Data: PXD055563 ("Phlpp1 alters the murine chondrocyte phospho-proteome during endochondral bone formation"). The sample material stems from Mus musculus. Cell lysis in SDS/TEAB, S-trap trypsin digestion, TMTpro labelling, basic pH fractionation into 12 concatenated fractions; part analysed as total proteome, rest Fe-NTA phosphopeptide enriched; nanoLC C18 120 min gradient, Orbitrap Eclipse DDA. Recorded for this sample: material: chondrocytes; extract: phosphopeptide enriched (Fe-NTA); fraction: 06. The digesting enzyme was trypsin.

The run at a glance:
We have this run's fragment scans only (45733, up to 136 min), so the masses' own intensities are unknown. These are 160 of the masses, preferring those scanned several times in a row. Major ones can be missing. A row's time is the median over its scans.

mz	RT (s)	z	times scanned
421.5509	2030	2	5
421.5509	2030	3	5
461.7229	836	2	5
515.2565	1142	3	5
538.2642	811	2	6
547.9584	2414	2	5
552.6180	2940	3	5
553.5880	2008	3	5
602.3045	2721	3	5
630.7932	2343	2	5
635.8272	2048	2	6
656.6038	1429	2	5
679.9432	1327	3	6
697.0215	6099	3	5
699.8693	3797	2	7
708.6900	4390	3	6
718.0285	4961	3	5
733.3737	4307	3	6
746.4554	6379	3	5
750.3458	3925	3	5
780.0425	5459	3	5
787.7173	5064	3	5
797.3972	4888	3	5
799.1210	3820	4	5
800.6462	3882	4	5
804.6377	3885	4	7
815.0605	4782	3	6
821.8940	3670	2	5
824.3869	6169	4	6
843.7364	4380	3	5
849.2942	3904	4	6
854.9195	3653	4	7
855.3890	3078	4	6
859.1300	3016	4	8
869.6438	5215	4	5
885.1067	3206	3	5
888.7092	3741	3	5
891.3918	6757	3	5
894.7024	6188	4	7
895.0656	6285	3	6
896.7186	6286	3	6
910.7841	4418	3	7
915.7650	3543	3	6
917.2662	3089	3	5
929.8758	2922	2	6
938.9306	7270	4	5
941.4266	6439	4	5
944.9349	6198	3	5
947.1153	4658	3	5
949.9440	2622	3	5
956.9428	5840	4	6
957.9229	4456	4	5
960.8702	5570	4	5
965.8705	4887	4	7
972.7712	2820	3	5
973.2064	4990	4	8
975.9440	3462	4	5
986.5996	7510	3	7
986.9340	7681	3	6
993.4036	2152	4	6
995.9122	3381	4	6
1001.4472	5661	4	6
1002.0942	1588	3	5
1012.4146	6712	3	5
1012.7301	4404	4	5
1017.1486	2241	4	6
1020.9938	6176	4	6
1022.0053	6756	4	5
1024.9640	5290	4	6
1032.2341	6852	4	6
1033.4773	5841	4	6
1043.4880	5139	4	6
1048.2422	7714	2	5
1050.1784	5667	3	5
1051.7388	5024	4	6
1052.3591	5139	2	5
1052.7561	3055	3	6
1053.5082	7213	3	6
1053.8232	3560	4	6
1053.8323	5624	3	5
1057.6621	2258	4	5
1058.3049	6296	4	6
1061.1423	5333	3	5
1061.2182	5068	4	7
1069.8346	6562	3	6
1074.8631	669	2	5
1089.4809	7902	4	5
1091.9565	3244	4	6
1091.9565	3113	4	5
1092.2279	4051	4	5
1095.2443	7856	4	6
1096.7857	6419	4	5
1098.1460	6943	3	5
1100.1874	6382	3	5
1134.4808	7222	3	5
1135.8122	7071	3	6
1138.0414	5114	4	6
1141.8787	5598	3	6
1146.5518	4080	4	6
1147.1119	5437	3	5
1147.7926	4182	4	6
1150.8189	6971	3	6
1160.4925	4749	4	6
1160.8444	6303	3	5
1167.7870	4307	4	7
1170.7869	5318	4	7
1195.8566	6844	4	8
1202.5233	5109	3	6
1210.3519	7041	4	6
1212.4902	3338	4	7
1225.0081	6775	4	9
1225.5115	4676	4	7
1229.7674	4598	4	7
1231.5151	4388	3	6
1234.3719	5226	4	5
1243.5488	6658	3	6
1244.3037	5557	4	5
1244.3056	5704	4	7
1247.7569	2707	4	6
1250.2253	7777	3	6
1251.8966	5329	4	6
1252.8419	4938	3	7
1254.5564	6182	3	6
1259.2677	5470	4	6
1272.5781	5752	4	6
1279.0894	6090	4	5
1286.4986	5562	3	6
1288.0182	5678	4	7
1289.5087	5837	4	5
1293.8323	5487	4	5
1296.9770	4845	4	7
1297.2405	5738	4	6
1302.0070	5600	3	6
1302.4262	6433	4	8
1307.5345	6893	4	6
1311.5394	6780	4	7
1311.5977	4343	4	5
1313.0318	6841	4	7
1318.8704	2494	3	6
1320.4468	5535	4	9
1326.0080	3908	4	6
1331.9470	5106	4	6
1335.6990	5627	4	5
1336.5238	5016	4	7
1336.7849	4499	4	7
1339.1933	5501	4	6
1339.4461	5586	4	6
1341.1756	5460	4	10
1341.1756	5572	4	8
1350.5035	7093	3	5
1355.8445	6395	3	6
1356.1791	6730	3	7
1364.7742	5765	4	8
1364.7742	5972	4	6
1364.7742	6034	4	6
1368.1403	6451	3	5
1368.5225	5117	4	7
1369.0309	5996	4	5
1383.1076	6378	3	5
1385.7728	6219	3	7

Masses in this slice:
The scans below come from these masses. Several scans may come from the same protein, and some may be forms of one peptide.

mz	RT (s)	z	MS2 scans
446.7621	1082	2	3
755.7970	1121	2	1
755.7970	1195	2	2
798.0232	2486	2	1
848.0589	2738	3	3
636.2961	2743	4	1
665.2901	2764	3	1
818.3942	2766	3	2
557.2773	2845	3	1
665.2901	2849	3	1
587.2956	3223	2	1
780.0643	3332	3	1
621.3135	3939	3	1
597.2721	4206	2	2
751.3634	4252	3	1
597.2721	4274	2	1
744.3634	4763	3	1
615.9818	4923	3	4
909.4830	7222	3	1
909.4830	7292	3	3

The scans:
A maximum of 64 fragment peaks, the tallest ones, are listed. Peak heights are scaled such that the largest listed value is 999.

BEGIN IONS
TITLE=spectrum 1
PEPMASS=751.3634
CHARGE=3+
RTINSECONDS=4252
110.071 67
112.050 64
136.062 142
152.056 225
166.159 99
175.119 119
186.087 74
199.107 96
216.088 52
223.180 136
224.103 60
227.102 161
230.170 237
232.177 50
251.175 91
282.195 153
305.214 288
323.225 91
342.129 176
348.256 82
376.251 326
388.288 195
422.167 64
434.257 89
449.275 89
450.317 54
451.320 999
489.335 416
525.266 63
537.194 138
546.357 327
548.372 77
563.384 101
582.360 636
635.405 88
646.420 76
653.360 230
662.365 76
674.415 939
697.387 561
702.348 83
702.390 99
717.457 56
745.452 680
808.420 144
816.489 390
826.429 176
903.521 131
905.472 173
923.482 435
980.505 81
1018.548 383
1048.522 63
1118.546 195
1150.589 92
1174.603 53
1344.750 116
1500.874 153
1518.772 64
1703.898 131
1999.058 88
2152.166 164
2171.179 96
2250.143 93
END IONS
Proposed sequence: (tmtpro)-ALGQAASDSS(ph)GPEDMK(tmtpro) [0.90]; else (tmtpro)-ALGQAASDS(ph)SGPEDMK(tmtpro) [0.10]
The doubt is over which residue is modified.
From: BOS complex subunit NOMO1 (Nomo1, Q6GQT9)
Explained peaks under the best match: {"int. GQ": 186.087, "int. PE-CO": 199.107, "int. PE": 227.102, "intact tag": 305.214, "int. PED": 342.129, "a1": 348.256, "b1": 376.251, "y1": 451.320, "b2": 489.335, "y7-H3PO4++": 525.266, "b3": 546.357, "y2": 582.360, "a4": 646.420, "b4": 674.415, "y3": 697.387, "a5": 717.457, "b5": 745.452, "y4-H2O": 808.420, "b6": 816.489, "y4": 826.429, "b7": 903.521, "y5-H2O": 905.472, "y5": 923.482, "y6": 980.505, "b8": 1018.548, "b10-H3PO4": 1174.603}

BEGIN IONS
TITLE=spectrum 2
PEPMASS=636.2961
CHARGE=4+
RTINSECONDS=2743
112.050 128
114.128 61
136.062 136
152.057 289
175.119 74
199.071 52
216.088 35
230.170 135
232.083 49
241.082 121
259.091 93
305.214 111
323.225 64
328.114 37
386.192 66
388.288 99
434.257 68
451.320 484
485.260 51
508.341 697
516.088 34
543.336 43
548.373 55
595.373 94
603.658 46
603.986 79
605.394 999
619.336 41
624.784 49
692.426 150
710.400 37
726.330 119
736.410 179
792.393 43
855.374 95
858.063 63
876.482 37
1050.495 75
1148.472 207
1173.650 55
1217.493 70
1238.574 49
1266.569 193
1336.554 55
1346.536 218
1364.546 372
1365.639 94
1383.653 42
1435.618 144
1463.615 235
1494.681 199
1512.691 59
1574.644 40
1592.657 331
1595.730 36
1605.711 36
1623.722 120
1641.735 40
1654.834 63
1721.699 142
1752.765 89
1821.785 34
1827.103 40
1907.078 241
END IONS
Proposed sequence: (tmtpro)-SRS(ph)TC(cam)GDSEVEEESPGK(tmtpro) [0.50]; else (tmtpro)-SRST(ph)C(cam)GDSEVEEESPGK(tmtpro) [0.45]
The doubt is over which residue is modified.
From: Bromodomain-containing protein 1 (Brd1, G5E8P1)
Explained peaks under the best match: {"int. EE-H2O": 241.082, "int. EE": 259.091, "intact tag": 305.214, "y1": 451.320, "y2": 508.341, "y3": 605.394, "y4": 692.426, "y13-NH3++": 855.374, "b7-H3PO4": 1050.495, "b7": 1148.472, "b8-H2O": 1217.493, "b9-H3PO4": 1266.569, "a9": 1336.554, "b9-H2O": 1346.536, "b9": 1364.546, "b10-H3PO4": 1365.639, "a10": 1435.618, "b10": 1463.615, "b11-H3PO4": 1494.681, "b11-H2O": 1574.644, "b11": 1592.657, "b12-H3PO4": 1623.722, "b12": 1721.699, "b13-H3PO4": 1752.765}

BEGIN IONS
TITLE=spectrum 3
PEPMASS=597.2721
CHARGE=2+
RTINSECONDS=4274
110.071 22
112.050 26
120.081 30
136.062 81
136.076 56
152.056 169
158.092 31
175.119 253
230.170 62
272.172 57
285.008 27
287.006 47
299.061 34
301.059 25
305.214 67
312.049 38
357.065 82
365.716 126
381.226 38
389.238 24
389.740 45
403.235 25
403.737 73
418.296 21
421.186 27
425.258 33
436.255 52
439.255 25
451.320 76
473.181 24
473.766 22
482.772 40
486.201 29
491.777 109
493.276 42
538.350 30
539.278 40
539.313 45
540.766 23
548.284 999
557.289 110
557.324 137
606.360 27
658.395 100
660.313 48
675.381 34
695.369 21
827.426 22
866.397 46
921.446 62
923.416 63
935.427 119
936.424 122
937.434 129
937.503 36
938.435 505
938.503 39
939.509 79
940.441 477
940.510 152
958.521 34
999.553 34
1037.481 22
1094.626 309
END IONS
Proposed sequence: (tmtpro)-MGLS(ph)MDR [0.95]
From: Heterogeneous nuclear ribonucleoprotein M (Hnrnpm, Q9D0E1) (or a close relative)
Explained peaks: {"y1-NH3": 158.092, "y1": 175.119, "intact tag": 305.214, "y3": 421.186, "b1": 436.255, "b2": 493.276, "precursor-H3PO4++": 548.284, "b3": 606.360, "y6-H3PO4": 660.313, "b4-H3PO4": 675.381, "b6-H3PO4": 921.446}

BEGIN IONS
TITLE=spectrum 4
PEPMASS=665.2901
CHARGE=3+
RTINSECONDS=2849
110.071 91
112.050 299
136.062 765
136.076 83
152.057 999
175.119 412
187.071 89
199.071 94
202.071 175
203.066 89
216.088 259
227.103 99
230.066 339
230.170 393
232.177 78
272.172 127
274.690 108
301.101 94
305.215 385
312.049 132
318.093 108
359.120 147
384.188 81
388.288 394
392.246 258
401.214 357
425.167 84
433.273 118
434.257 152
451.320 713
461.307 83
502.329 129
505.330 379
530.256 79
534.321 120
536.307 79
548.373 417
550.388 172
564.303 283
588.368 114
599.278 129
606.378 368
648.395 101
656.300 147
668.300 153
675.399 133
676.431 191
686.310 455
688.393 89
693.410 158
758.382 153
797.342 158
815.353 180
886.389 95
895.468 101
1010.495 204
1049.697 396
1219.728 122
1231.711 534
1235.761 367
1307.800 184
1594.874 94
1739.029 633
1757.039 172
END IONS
Proposed sequence: (tmtpro)-SLTSSDDAESS(ph)EPER [0.90]; else (tmtpro)-SLTSSDDAES(ph)SEPER [0.05]
The doubt is over which residue is modified.
From: Biorientation of chromosomes in cell division protein 1-like 1 (Bod1l, E9Q6J5)
Explained peaks under the best match: {"y1": 175.119, "intact tag": 305.215, "int. SDD": 318.093, "y3-NH3": 384.188, "b1": 392.246, "y3": 401.214, "b2": 505.330, "y4": 530.256, "b3-H2O": 588.368, "y5-H3PO4": 599.278, "b3": 606.378, "b4-H2O": 675.399, "y6-H3PO4": 686.310, "b4": 693.410, "y7-H3PO4": 815.353, "y8-H3PO4": 886.389, "b6": 895.468, "b7": 1010.495}

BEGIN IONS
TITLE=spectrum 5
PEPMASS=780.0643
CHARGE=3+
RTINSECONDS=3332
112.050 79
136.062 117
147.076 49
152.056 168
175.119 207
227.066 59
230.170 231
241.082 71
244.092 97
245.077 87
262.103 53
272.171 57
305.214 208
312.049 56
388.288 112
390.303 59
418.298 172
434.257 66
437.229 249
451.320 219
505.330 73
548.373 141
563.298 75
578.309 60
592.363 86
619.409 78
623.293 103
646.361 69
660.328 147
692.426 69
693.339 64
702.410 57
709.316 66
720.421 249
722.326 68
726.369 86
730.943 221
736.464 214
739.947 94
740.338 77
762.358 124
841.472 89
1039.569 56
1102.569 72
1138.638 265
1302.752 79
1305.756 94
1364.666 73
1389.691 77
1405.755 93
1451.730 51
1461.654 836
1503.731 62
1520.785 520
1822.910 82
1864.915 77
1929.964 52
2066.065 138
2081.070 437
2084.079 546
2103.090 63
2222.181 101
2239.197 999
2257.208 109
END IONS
Proposed sequence: (tmtpro)-LSSQPS(ph)TDVSTDK(tmtpro)ER [0.60]; else (tmtpro)-LSSQPST(ph)DVSTDK(tmtpro)ER [0.40]
The doubt is over which residue is modified.
From: Biorientation of chromosomes in cell division protein 1-like 1 (Bod1l, E9Q6J5)
Explained peaks under the best match: {"y1": 175.119, "intact tag": 305.214, "a1": 390.303, "b1": 418.298, "b2": 505.330, "b3": 592.363, "a4": 692.426, "b4-H2O": 702.410, "b4": 720.421, "y3": 736.464, "y6": 1039.569, "b8-H3PO4": 1102.569, "y7": 1138.638, "y11-H3PO4": 1520.785, "y14-H3PO4": 1822.910}

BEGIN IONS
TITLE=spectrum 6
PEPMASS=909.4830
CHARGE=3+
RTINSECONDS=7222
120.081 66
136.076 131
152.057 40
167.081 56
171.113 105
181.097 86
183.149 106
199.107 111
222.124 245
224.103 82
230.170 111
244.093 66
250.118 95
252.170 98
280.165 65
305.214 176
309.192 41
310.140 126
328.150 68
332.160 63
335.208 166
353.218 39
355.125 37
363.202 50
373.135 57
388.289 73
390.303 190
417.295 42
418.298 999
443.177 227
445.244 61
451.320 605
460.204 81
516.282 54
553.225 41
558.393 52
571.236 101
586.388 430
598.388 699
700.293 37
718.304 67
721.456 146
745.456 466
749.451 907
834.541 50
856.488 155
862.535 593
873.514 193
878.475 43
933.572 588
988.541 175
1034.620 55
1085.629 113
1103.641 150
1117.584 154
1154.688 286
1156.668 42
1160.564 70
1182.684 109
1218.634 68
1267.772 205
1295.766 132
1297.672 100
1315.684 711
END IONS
Proposed sequence: (tmtpro)-LPAYLATS(ph)PIPTEDQFFK(tmtpro) [0.99]
From: Phosphatidate phosphatase LPIN2 (Lpin2, Q99PI5)
Explained peaks: {"F immonium": 120.081, "Y immonium": 136.076, "int. PT-CO": 171.113, "int. PT-H2O": 181.097, "int. PT": 199.107, "int. DQ": 244.093, "intact tag": 305.214, "int. PTE-H2O": 310.140, "int. PTE": 328.150, "int. PAY": 332.160, "int. EDQ-H2O": 355.125, "int. EDQ": 373.135, "a1": 390.303, "b1": 418.298, "int. PTED": 443.177, "int. PAYL": 445.244, "y1": 451.320, "int. PAYLA": 516.282, "a3": 558.393, "int. PTEDQ": 571.236, "b3": 586.388, "y2": 598.388, "int. PTEDQF": 718.304, "a4": 721.456, "y3": 745.456, "b4": 749.451, "a5": 834.541, "y4-NH3": 856.488, "b5": 862.535, "y4": 873.514, "b6": 933.572, "y5": 988.541, "b7": 1034.620, "b8-H3PO4": 1103.641, "y6": 1117.584, "y7": 1218.634, "y8-H2O": 1297.672, "y8": 1315.684}

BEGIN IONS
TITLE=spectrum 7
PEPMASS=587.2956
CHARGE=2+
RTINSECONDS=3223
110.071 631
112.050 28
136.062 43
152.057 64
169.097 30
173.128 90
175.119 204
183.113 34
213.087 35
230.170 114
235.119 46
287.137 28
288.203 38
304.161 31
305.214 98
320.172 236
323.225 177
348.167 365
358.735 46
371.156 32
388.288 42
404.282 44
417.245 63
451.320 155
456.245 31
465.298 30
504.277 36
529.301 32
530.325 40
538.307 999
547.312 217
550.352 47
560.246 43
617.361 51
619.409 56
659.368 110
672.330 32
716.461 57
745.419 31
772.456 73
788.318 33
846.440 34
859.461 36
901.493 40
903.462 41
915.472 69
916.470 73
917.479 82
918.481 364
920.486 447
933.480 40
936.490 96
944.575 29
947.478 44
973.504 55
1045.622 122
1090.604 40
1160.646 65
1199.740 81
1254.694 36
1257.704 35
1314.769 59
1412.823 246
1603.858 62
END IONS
Proposed sequence: (tmtpro)-VGS(ph)EIER [0.99]
From: Heterogeneous nuclear ribonucleoprotein M (Hnrnpm, Q9D0E1)
Explained peaks: {"y1": 175.119, "y2-NH3": 287.137, "y2": 304.161, "intact tag": 305.214, "b1": 404.282, "y3": 417.245, "b3-H3PO4": 530.325, "precursor-H3PO4++": 538.307, "b4-H3PO4": 659.368, "y6-H3PO4": 672.330, "b5-H3PO4": 772.456, "b6-H3PO4": 901.493}

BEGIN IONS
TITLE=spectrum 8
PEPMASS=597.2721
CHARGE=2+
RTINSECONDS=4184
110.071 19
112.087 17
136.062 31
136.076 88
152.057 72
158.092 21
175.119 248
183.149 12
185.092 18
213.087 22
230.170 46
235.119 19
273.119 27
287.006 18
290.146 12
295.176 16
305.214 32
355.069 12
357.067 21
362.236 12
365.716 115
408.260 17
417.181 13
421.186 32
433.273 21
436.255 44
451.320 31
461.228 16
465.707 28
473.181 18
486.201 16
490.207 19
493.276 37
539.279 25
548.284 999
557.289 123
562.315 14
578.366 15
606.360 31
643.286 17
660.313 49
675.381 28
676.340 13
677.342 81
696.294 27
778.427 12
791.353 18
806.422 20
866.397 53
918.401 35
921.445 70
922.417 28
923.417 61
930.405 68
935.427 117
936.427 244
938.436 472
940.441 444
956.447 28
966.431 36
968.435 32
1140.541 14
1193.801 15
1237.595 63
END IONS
The same precursor as scan 3, but 2 min earlier. Shared peaks include that scan's b1, b2, b3, y1 and y3.
Proposed sequence: (tmtpro)-MGLS(ph)MDR [0.99]
From: Heterogeneous nuclear ribonucleoprotein M (Hnrnpm, Q9D0E1) (or a close relative)
Explained peaks: {"R-NH3 immonium": 112.087, "y1-NH3": 158.092, "y1": 175.119, "y2-NH3": 273.119, "y2": 290.146, "intact tag": 305.214, "a1": 408.260, "y3": 421.186, "b1": 436.255, "y4-H3PO4": 490.207, "b2": 493.276, "precursor-H3PO4++": 548.284, "a3": 578.366, "b3": 606.360, "y6-H3PO4": 660.313, "b4-H3PO4": 675.381, "b5-H3PO4": 806.422, "b6-H3PO4": 921.445}

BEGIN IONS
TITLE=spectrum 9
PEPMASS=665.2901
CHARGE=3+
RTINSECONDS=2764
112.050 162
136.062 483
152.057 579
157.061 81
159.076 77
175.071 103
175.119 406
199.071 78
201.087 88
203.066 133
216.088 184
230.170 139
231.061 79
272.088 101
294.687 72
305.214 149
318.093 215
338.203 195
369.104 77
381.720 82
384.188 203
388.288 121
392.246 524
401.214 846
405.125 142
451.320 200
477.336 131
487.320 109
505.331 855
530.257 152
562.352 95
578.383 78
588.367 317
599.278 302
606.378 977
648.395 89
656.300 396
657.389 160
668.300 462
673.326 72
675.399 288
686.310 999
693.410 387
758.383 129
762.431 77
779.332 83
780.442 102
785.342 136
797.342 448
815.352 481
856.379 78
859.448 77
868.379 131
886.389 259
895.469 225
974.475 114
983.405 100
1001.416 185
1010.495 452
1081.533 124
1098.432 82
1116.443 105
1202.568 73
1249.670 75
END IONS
The same precursor as scan 4. Recurring here: scan 4's b2, b3, b4, b6, b7, y1, y3 and y4.
Proposed sequence: (tmtpro)-SLTSSDDAESS(ph)EPER [0.95]
From: Biorientation of chromosomes in cell division protein 1-like 1 (Bod1l, E9Q6J5)
Explained peaks: {"int. SS-H2O": 157.061, "int. SS": 175.071, "y1": 175.119, "int. AE": 201.087, "int. SD": 203.066, "int. DD": 231.061, "intact tag": 305.214, "int. SDD": 318.093, "y3-NH3": 384.188, "b1": 392.246, "y3": 401.214, "int. SSDD": 405.125, "a2": 477.336, "b2-H2O": 487.320, "b2": 505.331, "y4": 530.257, "a3": 578.383, "b3-H2O": 588.367, "y5-H3PO4": 599.278, "b3": 606.378, "b4-H2O": 675.399, "y6-H3PO4": 686.310, "b4": 693.410, "b5-H2O": 762.431, "b5": 780.442, "y7-H3PO4": 815.352, "y8-H3PO4": 886.389, "b6": 895.469, "y9-H3PO4": 1001.416, "b7": 1010.495, "b8": 1081.533, "y10-H3PO4": 1116.443}

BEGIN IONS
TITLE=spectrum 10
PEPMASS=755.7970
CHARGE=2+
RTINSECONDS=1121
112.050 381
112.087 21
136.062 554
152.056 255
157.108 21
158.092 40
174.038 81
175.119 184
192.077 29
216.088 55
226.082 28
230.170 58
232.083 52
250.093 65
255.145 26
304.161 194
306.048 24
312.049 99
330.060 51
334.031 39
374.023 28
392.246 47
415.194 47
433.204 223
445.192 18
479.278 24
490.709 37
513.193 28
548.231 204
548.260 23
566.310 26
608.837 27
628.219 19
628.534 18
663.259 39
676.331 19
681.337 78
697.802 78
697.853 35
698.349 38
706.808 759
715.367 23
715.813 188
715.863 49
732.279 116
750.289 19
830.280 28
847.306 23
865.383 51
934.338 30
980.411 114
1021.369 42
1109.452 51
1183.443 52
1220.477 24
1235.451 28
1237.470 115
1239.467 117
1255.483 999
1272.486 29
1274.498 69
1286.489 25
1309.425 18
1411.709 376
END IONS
Proposed sequence: (tmtpro)-SSSDS(ph)DDEER [0.99]
From: Pre-mRNA-splicing factor SLU7 (Slu7, Q8BHJ9)
Explained peaks: {"R-NH3 immonium": 112.087, "y1-H2O": 157.108, "y1-NH3": 158.092, "y1": 175.119, "y2": 304.161, "b1": 392.246, "y3-H2O": 415.194, "y3": 433.204, "b2": 479.278, "y4": 548.231, "b3": 566.310, "y5": 663.259, "b4": 681.337, "precursor-H3PO4++": 706.808, "y6-H3PO4": 732.279, "y7-H3PO4": 847.306, "b6-H3PO4": 865.383, "y8-H3PO4": 934.338, "b7-H3PO4": 980.411, "y9-H3PO4": 1021.369, "b8-H3PO4": 1109.452}

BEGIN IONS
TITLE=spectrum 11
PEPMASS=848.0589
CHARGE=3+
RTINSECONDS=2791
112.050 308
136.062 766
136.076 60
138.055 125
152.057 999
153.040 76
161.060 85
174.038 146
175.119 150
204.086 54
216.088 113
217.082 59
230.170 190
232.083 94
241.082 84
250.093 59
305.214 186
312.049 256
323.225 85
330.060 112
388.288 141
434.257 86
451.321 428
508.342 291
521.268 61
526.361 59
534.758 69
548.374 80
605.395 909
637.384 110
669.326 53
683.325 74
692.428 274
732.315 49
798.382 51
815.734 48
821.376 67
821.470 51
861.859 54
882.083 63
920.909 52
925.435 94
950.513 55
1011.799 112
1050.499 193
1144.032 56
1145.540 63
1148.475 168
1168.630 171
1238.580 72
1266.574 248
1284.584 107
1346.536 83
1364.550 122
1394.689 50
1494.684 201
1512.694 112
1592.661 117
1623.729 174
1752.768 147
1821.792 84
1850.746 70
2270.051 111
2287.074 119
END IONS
Proposed sequence: (tmtpro)-SRS(ph)TC(cam)GDSEVEEESPGK(tmtpro) [0.50]; else (tmtpro)-SRST(ph)C(cam)GDSEVEEESPGK(tmtpro) [0.35]; else (tmtpro)-S(ph)RSTC(cam)GDSEVEEESPGK(tmtpro) [0.15]
The doubt is over which residue is modified.
From: Bromodomain-containing protein 1 (Brd1, G5E8P1)
Explained peaks under the best match: {"intact tag": 305.214, "y1": 451.321, "y2": 508.342, "y3": 605.395, "b10-H3PO4++": 683.325, "y4": 692.428, "b10++": 732.315, "b4-H2O": 798.382, "y5": 821.470, "y6": 950.513, "b7-H3PO4": 1050.499, "b7": 1148.475, "b9-H3PO4": 1266.574, "b9-H2O": 1346.536, "b9": 1364.550, "y10": 1394.689, "b11-H3PO4": 1494.684, "b11": 1592.661, "b12-H3PO4": 1623.729, "b13-H3PO4": 1752.768, "b13": 1850.746}

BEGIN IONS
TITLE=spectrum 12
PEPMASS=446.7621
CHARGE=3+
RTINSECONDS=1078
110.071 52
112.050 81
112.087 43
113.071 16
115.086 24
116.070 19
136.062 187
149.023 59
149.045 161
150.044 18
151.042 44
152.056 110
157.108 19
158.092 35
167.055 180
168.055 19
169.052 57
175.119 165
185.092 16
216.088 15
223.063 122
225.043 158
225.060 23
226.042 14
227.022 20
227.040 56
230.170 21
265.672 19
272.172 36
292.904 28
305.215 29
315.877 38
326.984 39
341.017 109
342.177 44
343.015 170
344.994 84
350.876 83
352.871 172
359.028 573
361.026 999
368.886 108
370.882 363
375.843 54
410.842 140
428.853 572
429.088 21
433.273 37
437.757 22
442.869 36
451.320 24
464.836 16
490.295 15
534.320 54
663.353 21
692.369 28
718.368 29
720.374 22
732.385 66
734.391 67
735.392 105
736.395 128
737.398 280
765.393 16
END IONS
Proposed sequence: no confident match

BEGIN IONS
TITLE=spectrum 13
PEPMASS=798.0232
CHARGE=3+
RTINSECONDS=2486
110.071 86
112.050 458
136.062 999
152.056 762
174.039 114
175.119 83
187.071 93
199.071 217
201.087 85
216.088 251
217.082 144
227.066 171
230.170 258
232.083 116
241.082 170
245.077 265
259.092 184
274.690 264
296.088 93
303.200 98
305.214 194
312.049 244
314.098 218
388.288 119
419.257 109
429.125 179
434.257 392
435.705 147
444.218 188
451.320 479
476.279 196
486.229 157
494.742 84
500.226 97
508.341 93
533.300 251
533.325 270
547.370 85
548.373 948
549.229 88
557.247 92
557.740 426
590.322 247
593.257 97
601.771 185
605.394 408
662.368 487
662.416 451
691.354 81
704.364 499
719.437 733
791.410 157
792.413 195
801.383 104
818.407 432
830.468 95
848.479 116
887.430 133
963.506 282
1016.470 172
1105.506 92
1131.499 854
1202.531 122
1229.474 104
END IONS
Proposed sequence: (tmtpro)-GGGGGNNS(ph)EDAEDEGGGPK(tmtpro) [0.99]
From: Thioredoxin domain-containing protein 11 (Txndc11, Q8K2W3)
Explained peaks: {"int. DA": 187.071, "int. AE": 201.087, "int. ED-CO": 217.082, "int. ED-H2O": 227.066, "int. ED": 245.077, "y2++": 274.690, "y3++": 303.200, "intact tag": 305.214, "b2": 419.257, "y1": 451.320, "b3": 476.279, "b4": 533.300, "y2": 548.373, "b5": 590.322, "y3": 605.394, "y4": 662.416, "b6": 704.364, "y5": 719.437, "b7-NH3": 801.383, "b7": 818.407, "y6-H2O": 830.468, "y6": 848.479, "b8-H3PO4": 887.430, "y7": 963.506, "b9-H3PO4": 1016.470, "b10-H3PO4": 1131.499, "b11-H3PO4": 1202.531, "b10": 1229.474}

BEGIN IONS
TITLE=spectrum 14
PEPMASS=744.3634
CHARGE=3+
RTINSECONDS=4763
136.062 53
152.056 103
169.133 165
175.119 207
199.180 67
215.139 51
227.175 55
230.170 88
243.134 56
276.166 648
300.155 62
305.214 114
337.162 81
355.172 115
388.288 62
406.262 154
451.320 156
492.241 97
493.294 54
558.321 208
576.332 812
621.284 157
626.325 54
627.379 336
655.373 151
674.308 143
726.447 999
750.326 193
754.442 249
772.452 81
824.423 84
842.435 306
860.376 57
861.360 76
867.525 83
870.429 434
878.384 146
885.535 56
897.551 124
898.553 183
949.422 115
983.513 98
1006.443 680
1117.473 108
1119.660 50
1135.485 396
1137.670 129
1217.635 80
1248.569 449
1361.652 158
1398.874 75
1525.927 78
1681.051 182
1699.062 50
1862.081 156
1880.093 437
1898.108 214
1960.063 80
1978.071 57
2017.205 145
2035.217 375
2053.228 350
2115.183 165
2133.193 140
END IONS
Proposed sequence: (tmtpro)-TST(ph)PVILEGAQEETDTR [0.95]
From: Biorientation of chromosomes in cell division protein 1-like 1 (Bod1l, E9Q6J5)
Explained peaks: {"y1": 175.119, "int. IL-CO": 199.180, "int. LE-CO": 215.139, "int. IL": 227.175, "int. LE": 243.134, "y2": 276.166, "int. LEG": 300.155, "intact tag": 305.214, "b1": 406.262, "y4": 492.241, "b2": 493.294, "b3-H3PO4": 576.332, "y5": 621.284, "b3": 674.308, "y6": 750.326, "b5-H3PO4": 772.452, "a5": 842.435, "y7-H2O": 860.376, "y7-NH3": 861.360, "b5": 870.429, "y7": 878.384, "b6-H3PO4": 885.535, "y8": 949.422, "b6": 983.513, "y9": 1006.443, "y10-H2O": 1117.473, "y10": 1135.485, "y11": 1248.569, "y12": 1361.652}

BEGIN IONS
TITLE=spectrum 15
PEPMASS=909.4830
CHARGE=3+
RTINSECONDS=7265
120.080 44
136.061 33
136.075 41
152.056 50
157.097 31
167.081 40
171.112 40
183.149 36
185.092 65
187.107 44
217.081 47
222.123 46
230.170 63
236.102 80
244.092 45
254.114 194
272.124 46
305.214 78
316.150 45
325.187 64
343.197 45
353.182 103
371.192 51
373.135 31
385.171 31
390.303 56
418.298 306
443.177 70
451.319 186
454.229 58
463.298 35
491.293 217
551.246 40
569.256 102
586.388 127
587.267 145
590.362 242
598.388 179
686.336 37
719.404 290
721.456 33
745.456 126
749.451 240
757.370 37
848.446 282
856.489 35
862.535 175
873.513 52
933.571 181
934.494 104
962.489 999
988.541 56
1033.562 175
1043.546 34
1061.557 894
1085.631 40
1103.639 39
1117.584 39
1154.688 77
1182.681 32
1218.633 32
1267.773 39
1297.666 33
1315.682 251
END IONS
The same precursor as scan 6. The peaks in common include scan 6's y1, y2, y3, y4, y5, y6, y7 and y8.
Proposed sequence: (tmtpro)-LPAYLATS(ph)PIPTEDQFFK(tmtpro) [0.90]; else (tmtpro)-LPAYLAT(ph)SPIPTEDQFFK(tmtpro) [0.05]
The doubt is over which residue is modified.
From: Phosphatidate phosphatase LPIN2 (Lpin2, Q99PI5)
Explained peaks under the best match: {"F immonium": 120.080, "Y immonium": 136.075, "intact tag": 305.214, "int. EDQ": 373.135, "a1": 390.303, "b1": 418.298, "int. PTED": 443.177, "y1": 451.319, "b3": 586.388, "y2": 598.388, "a4": 721.456, "y3": 745.456, "b4": 749.451, "y12-H3PO4++": 848.446, "y4-NH3": 856.489, "b5": 862.535, "y4": 873.513, "b6": 933.571, "y5": 988.541, "b8-H3PO4": 1103.639, "y6": 1117.584, "y7": 1218.633, "y8-H2O": 1297.666, "y8": 1315.682}

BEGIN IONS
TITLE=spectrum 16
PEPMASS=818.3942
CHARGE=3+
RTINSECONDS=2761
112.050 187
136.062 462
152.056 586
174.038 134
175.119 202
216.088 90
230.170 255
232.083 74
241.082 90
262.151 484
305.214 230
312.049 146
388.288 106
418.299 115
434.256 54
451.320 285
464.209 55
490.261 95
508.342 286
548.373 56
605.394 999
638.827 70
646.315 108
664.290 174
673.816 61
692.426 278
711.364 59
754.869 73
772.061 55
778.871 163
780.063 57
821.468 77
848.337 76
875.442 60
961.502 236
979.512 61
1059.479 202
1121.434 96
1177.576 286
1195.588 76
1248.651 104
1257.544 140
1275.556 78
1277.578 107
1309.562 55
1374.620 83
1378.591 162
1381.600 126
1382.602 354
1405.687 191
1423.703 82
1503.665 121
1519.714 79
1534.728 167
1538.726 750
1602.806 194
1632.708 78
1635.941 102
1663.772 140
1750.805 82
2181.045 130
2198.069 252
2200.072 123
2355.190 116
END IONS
Proposed sequence: (tmtpro)-SRSTC(triox)GDSEVEEESPGK(tmtpro) [0.80]
From: Bromodomain-containing protein 1 (Brd1, G5E8P1), if the peptide is right
Explained peaks: {"intact tag": 305.214, "y1": 451.320, "b6-NH3++": 464.209, "y2": 508.342, "y3": 605.394, "y4": 692.426, "y5": 821.468, "b7": 1059.479, "b9-H2O": 1257.544, "b9": 1275.556, "b10": 1374.620, "b11": 1503.665, "b12": 1632.708}

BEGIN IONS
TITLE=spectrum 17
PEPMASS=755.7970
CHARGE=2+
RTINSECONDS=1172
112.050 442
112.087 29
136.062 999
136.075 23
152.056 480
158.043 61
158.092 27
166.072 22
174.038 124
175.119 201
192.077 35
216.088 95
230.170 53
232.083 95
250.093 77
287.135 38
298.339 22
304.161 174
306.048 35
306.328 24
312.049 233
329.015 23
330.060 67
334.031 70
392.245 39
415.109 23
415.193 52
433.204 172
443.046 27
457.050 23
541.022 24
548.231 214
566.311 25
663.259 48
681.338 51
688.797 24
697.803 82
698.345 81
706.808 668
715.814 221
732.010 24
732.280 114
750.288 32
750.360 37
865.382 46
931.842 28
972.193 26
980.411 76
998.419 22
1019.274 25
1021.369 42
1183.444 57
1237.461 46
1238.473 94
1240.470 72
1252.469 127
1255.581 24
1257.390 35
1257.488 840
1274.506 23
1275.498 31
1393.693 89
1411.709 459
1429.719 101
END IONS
Same precursor as scan 10. The peaks in common include that scan's b1, b3, b4, y1, y2, y3, y4 and y5.
Proposed sequence: (tmtpro)-SSSDS(ph)DDEER [0.99]
From: Pre-mRNA-splicing factor SLU7 (Slu7, Q8BHJ9)
Explained peaks: {"R-NH3 immonium": 112.087, "y1-NH3": 158.092, "y1": 175.119, "y2-NH3": 287.135, "y2": 304.161, "b1": 392.245, "y3-H2O": 415.193, "y3": 433.204, "y4": 548.231, "b3": 566.311, "y5": 663.259, "b4": 681.338, "precursor-H3PO4++": 706.808, "y6-H3PO4": 732.280, "b5-H3PO4": 750.360, "b6-H3PO4": 865.382, "b7-H3PO4": 980.411, "y9-H3PO4": 1021.369}

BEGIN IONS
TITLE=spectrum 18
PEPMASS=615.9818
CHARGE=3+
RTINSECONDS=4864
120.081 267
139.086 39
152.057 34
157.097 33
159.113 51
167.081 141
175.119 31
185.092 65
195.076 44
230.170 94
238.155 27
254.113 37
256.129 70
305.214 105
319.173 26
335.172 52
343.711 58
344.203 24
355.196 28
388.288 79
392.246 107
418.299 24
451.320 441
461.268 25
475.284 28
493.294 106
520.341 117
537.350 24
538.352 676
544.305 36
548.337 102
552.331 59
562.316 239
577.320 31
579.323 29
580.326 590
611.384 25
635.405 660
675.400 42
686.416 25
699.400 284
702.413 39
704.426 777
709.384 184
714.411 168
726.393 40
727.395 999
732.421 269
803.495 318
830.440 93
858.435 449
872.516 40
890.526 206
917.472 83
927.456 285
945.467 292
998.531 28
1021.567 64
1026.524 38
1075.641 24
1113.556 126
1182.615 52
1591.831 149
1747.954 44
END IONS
Proposed sequence: (tmtpro)-STSFMSVS(ph)PSK(tmtpro) [0.99]
From: DEP domain-containing mTOR-interacting protein (Deptor, Q570Y9)
Explained peaks: {"F immonium": 120.081, "int. PS-CO": 157.097, "int. PS-H2O": 167.081, "int. PS": 185.092, "intact tag": 305.214, "b1": 392.246, "y1": 451.320, "b2-H2O": 475.284, "b2": 493.294, "y2-H2O": 520.341, "y2": 538.352, "a3": 552.331, "b3-H2O": 562.316, "b3": 580.326, "y3": 635.405, "a4": 699.400, "y4-H3PO4": 704.426, "b4-H2O": 709.384, "b4": 727.395, "y5-H3PO4": 803.495, "a5": 830.440, "b5": 858.435, "y6-H3PO4": 890.526, "a6": 917.472, "b6-H2O": 927.456, "b6": 945.467, "y7-H3PO4": 1021.567, "b7-H2O": 1026.524, "b8-H3PO4": 1113.556}

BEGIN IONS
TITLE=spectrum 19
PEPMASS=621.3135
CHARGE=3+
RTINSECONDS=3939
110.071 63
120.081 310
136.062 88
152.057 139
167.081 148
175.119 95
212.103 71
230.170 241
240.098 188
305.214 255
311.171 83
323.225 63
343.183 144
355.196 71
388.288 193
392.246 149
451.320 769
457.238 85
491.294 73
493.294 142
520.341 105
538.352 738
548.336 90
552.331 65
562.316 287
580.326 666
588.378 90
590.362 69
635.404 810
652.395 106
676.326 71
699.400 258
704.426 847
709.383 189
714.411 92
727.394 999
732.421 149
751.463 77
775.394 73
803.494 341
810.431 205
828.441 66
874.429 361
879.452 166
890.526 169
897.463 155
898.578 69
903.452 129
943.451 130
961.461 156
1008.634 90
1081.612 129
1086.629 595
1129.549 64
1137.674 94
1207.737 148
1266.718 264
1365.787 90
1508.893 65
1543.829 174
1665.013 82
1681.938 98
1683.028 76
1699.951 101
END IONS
Relative to scan 18, the neutral mass is about 16.00 Da heavier. Recurring here: that scan's b1, b2, b3, b4, y1, y2 and y3. Moved by the same mass: scan 18's b5 to 874.429, b6 to 961.461.
Proposed sequence: (tmtpro)-STSFM(ox)SVS(ph)PSK(tmtpro) [0.99]
From: DEP domain-containing mTOR-interacting protein (Deptor, Q570Y9)
Explained peaks: {"F immonium": 120.081, "intact tag": 305.214, "b1": 392.246, "y1": 451.320, "b2": 493.294, "y2-H2O": 520.341, "y2": 538.352, "a3": 552.331, "b3-H2O": 562.316, "b3": 580.326, "y3": 635.404, "a4": 699.400, "y4-H3PO4": 704.426, "b4-H2O": 709.383, "b4": 727.394, "y5-H3PO4": 803.494, "b5-CH4SO": 810.431, "b5": 874.429, "y6-H3PO4": 890.526, "b6-CH4SO": 897.463, "b6-H2O": 943.451, "b6": 961.461, "b8-H3PO4": 1129.549}

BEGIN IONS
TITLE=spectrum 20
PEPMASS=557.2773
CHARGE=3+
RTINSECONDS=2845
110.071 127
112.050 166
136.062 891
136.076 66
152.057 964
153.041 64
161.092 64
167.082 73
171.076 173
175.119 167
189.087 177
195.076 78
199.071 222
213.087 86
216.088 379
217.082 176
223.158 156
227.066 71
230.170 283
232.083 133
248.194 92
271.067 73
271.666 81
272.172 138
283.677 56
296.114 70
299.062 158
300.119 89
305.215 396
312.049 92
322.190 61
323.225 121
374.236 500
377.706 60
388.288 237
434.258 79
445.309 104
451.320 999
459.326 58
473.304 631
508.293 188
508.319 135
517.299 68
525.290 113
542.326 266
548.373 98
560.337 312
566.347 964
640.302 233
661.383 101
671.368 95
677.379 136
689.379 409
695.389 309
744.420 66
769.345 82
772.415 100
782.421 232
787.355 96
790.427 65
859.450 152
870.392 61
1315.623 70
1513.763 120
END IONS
Proposed sequence: (tmtpro)-S(ph)VSETSEDK(tmtpro) [0.99]
From: Biorientation of chromosomes in cell division protein 1-like 1 (Bod1l, E9Q6J5)
Explained peaks: {"y2++": 283.677, "intact tag": 305.215, "y1": 451.320, "b2-H3PO4": 473.304, "b3-H3PO4": 560.337, "y2": 566.347, "b3-H2O": 640.302, "y3-H2O": 677.379, "b4-H3PO4": 689.379, "y3": 695.389, "b4-H2O": 769.345, "y4": 782.421, "b4": 787.355, "b5-H3PO4": 790.427, "b5-H2O": 870.392}

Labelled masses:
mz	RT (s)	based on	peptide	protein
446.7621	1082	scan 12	unassigned	-
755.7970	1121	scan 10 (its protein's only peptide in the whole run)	(tmtpro)-SSSDS(ph)DDEER	Slu7 (rests on one peptide)
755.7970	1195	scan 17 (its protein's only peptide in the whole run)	(tmtpro)-SSSDS(ph)DDEER	Slu7 (rests on one peptide)
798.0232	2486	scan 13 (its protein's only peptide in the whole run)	(tmtpro)-GGGGGNNS(ph)EDAEDEGGGPK(tmtpro)	Txndc11 (rests on one peptide)
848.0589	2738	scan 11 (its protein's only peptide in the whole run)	(tmtpro)-SRS(ph)TC(cam)GDSEVEEESPGK(tmtpro) (site uncertain)	Brd1 (rests on one peptide)
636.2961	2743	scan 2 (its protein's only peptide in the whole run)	(tmtpro)-SRS(ph)TC(cam)GDSEVEEESPGK(tmtpro) (site uncertain)	Brd1 (rests on one peptide)
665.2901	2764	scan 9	(tmtpro)-SLTSSDDAESS(ph)EPER	Bod1l
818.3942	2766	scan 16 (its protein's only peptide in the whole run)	(tmtpro)-SRSTC(triox)GDSEVEEESPGK(tmtpro) (uncertain)	Brd1, if the peptide is right (rests on one peptide)
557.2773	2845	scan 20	(tmtpro)-S(ph)VSETSEDK(tmtpro)	Bod1l
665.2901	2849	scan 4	(tmtpro)-SLTSSDDAESS(ph)EPER (site uncertain)	Bod1l
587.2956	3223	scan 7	(tmtpro)-VGS(ph)EIER	Hnrnpm
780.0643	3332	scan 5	(tmtpro)-LSSQPS(ph)TDVSTDK(tmtpro)ER (site uncertain)	Bod1l
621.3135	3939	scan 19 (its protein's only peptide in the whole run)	(tmtpro)-STSFM(ox)SVS(ph)PSK(tmtpro)	Deptor (rests on one peptide)
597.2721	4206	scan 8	(tmtpro)-MGLS(ph)MDR	Hnrnpm (or a close relative)
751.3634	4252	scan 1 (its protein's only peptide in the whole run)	(tmtpro)-ALGQAASDSS(ph)GPEDMK(tmtpro) (site uncertain)	Nomo1 (rests on one peptide)
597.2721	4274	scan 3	(tmtpro)-MGLS(ph)MDR	Hnrnpm (or a close relative)
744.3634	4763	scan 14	(tmtpro)-TST(ph)PVILEGAQEETDTR	Bod1l
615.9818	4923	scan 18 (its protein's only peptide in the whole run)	(tmtpro)-STSFMSVS(ph)PSK(tmtpro)	Deptor (rests on one peptide)
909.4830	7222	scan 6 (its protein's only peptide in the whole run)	(tmtpro)-LPAYLATS(ph)PIPTEDQFFK(tmtpro)	Lpin2 (rests on one peptide)
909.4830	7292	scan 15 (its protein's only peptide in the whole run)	(tmtpro)-LPAYLATS(ph)PIPTEDQFFK(tmtpro) (site uncertain)	Lpin2 (rests on one peptide)

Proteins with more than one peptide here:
- Scans 3, 7 and 8: 2 peptides of Heterogeneous nuclear ribonucleoprotein M (Hnrnpm, Q9D0E1). These scans cover residues 429-435 and 524-530 of its 729 residues. 1 of the peptides could also come from a close relative.
- Scans 4, 5, 9, 14 and 20: 4 peptides of Biorientation of chromosomes in cell division protein 1-like 1 (Bod1l, E9Q6J5). These scans cover residues 235-249, 655-671, 2888-2902 and 2907-2915 of its 3032 residues.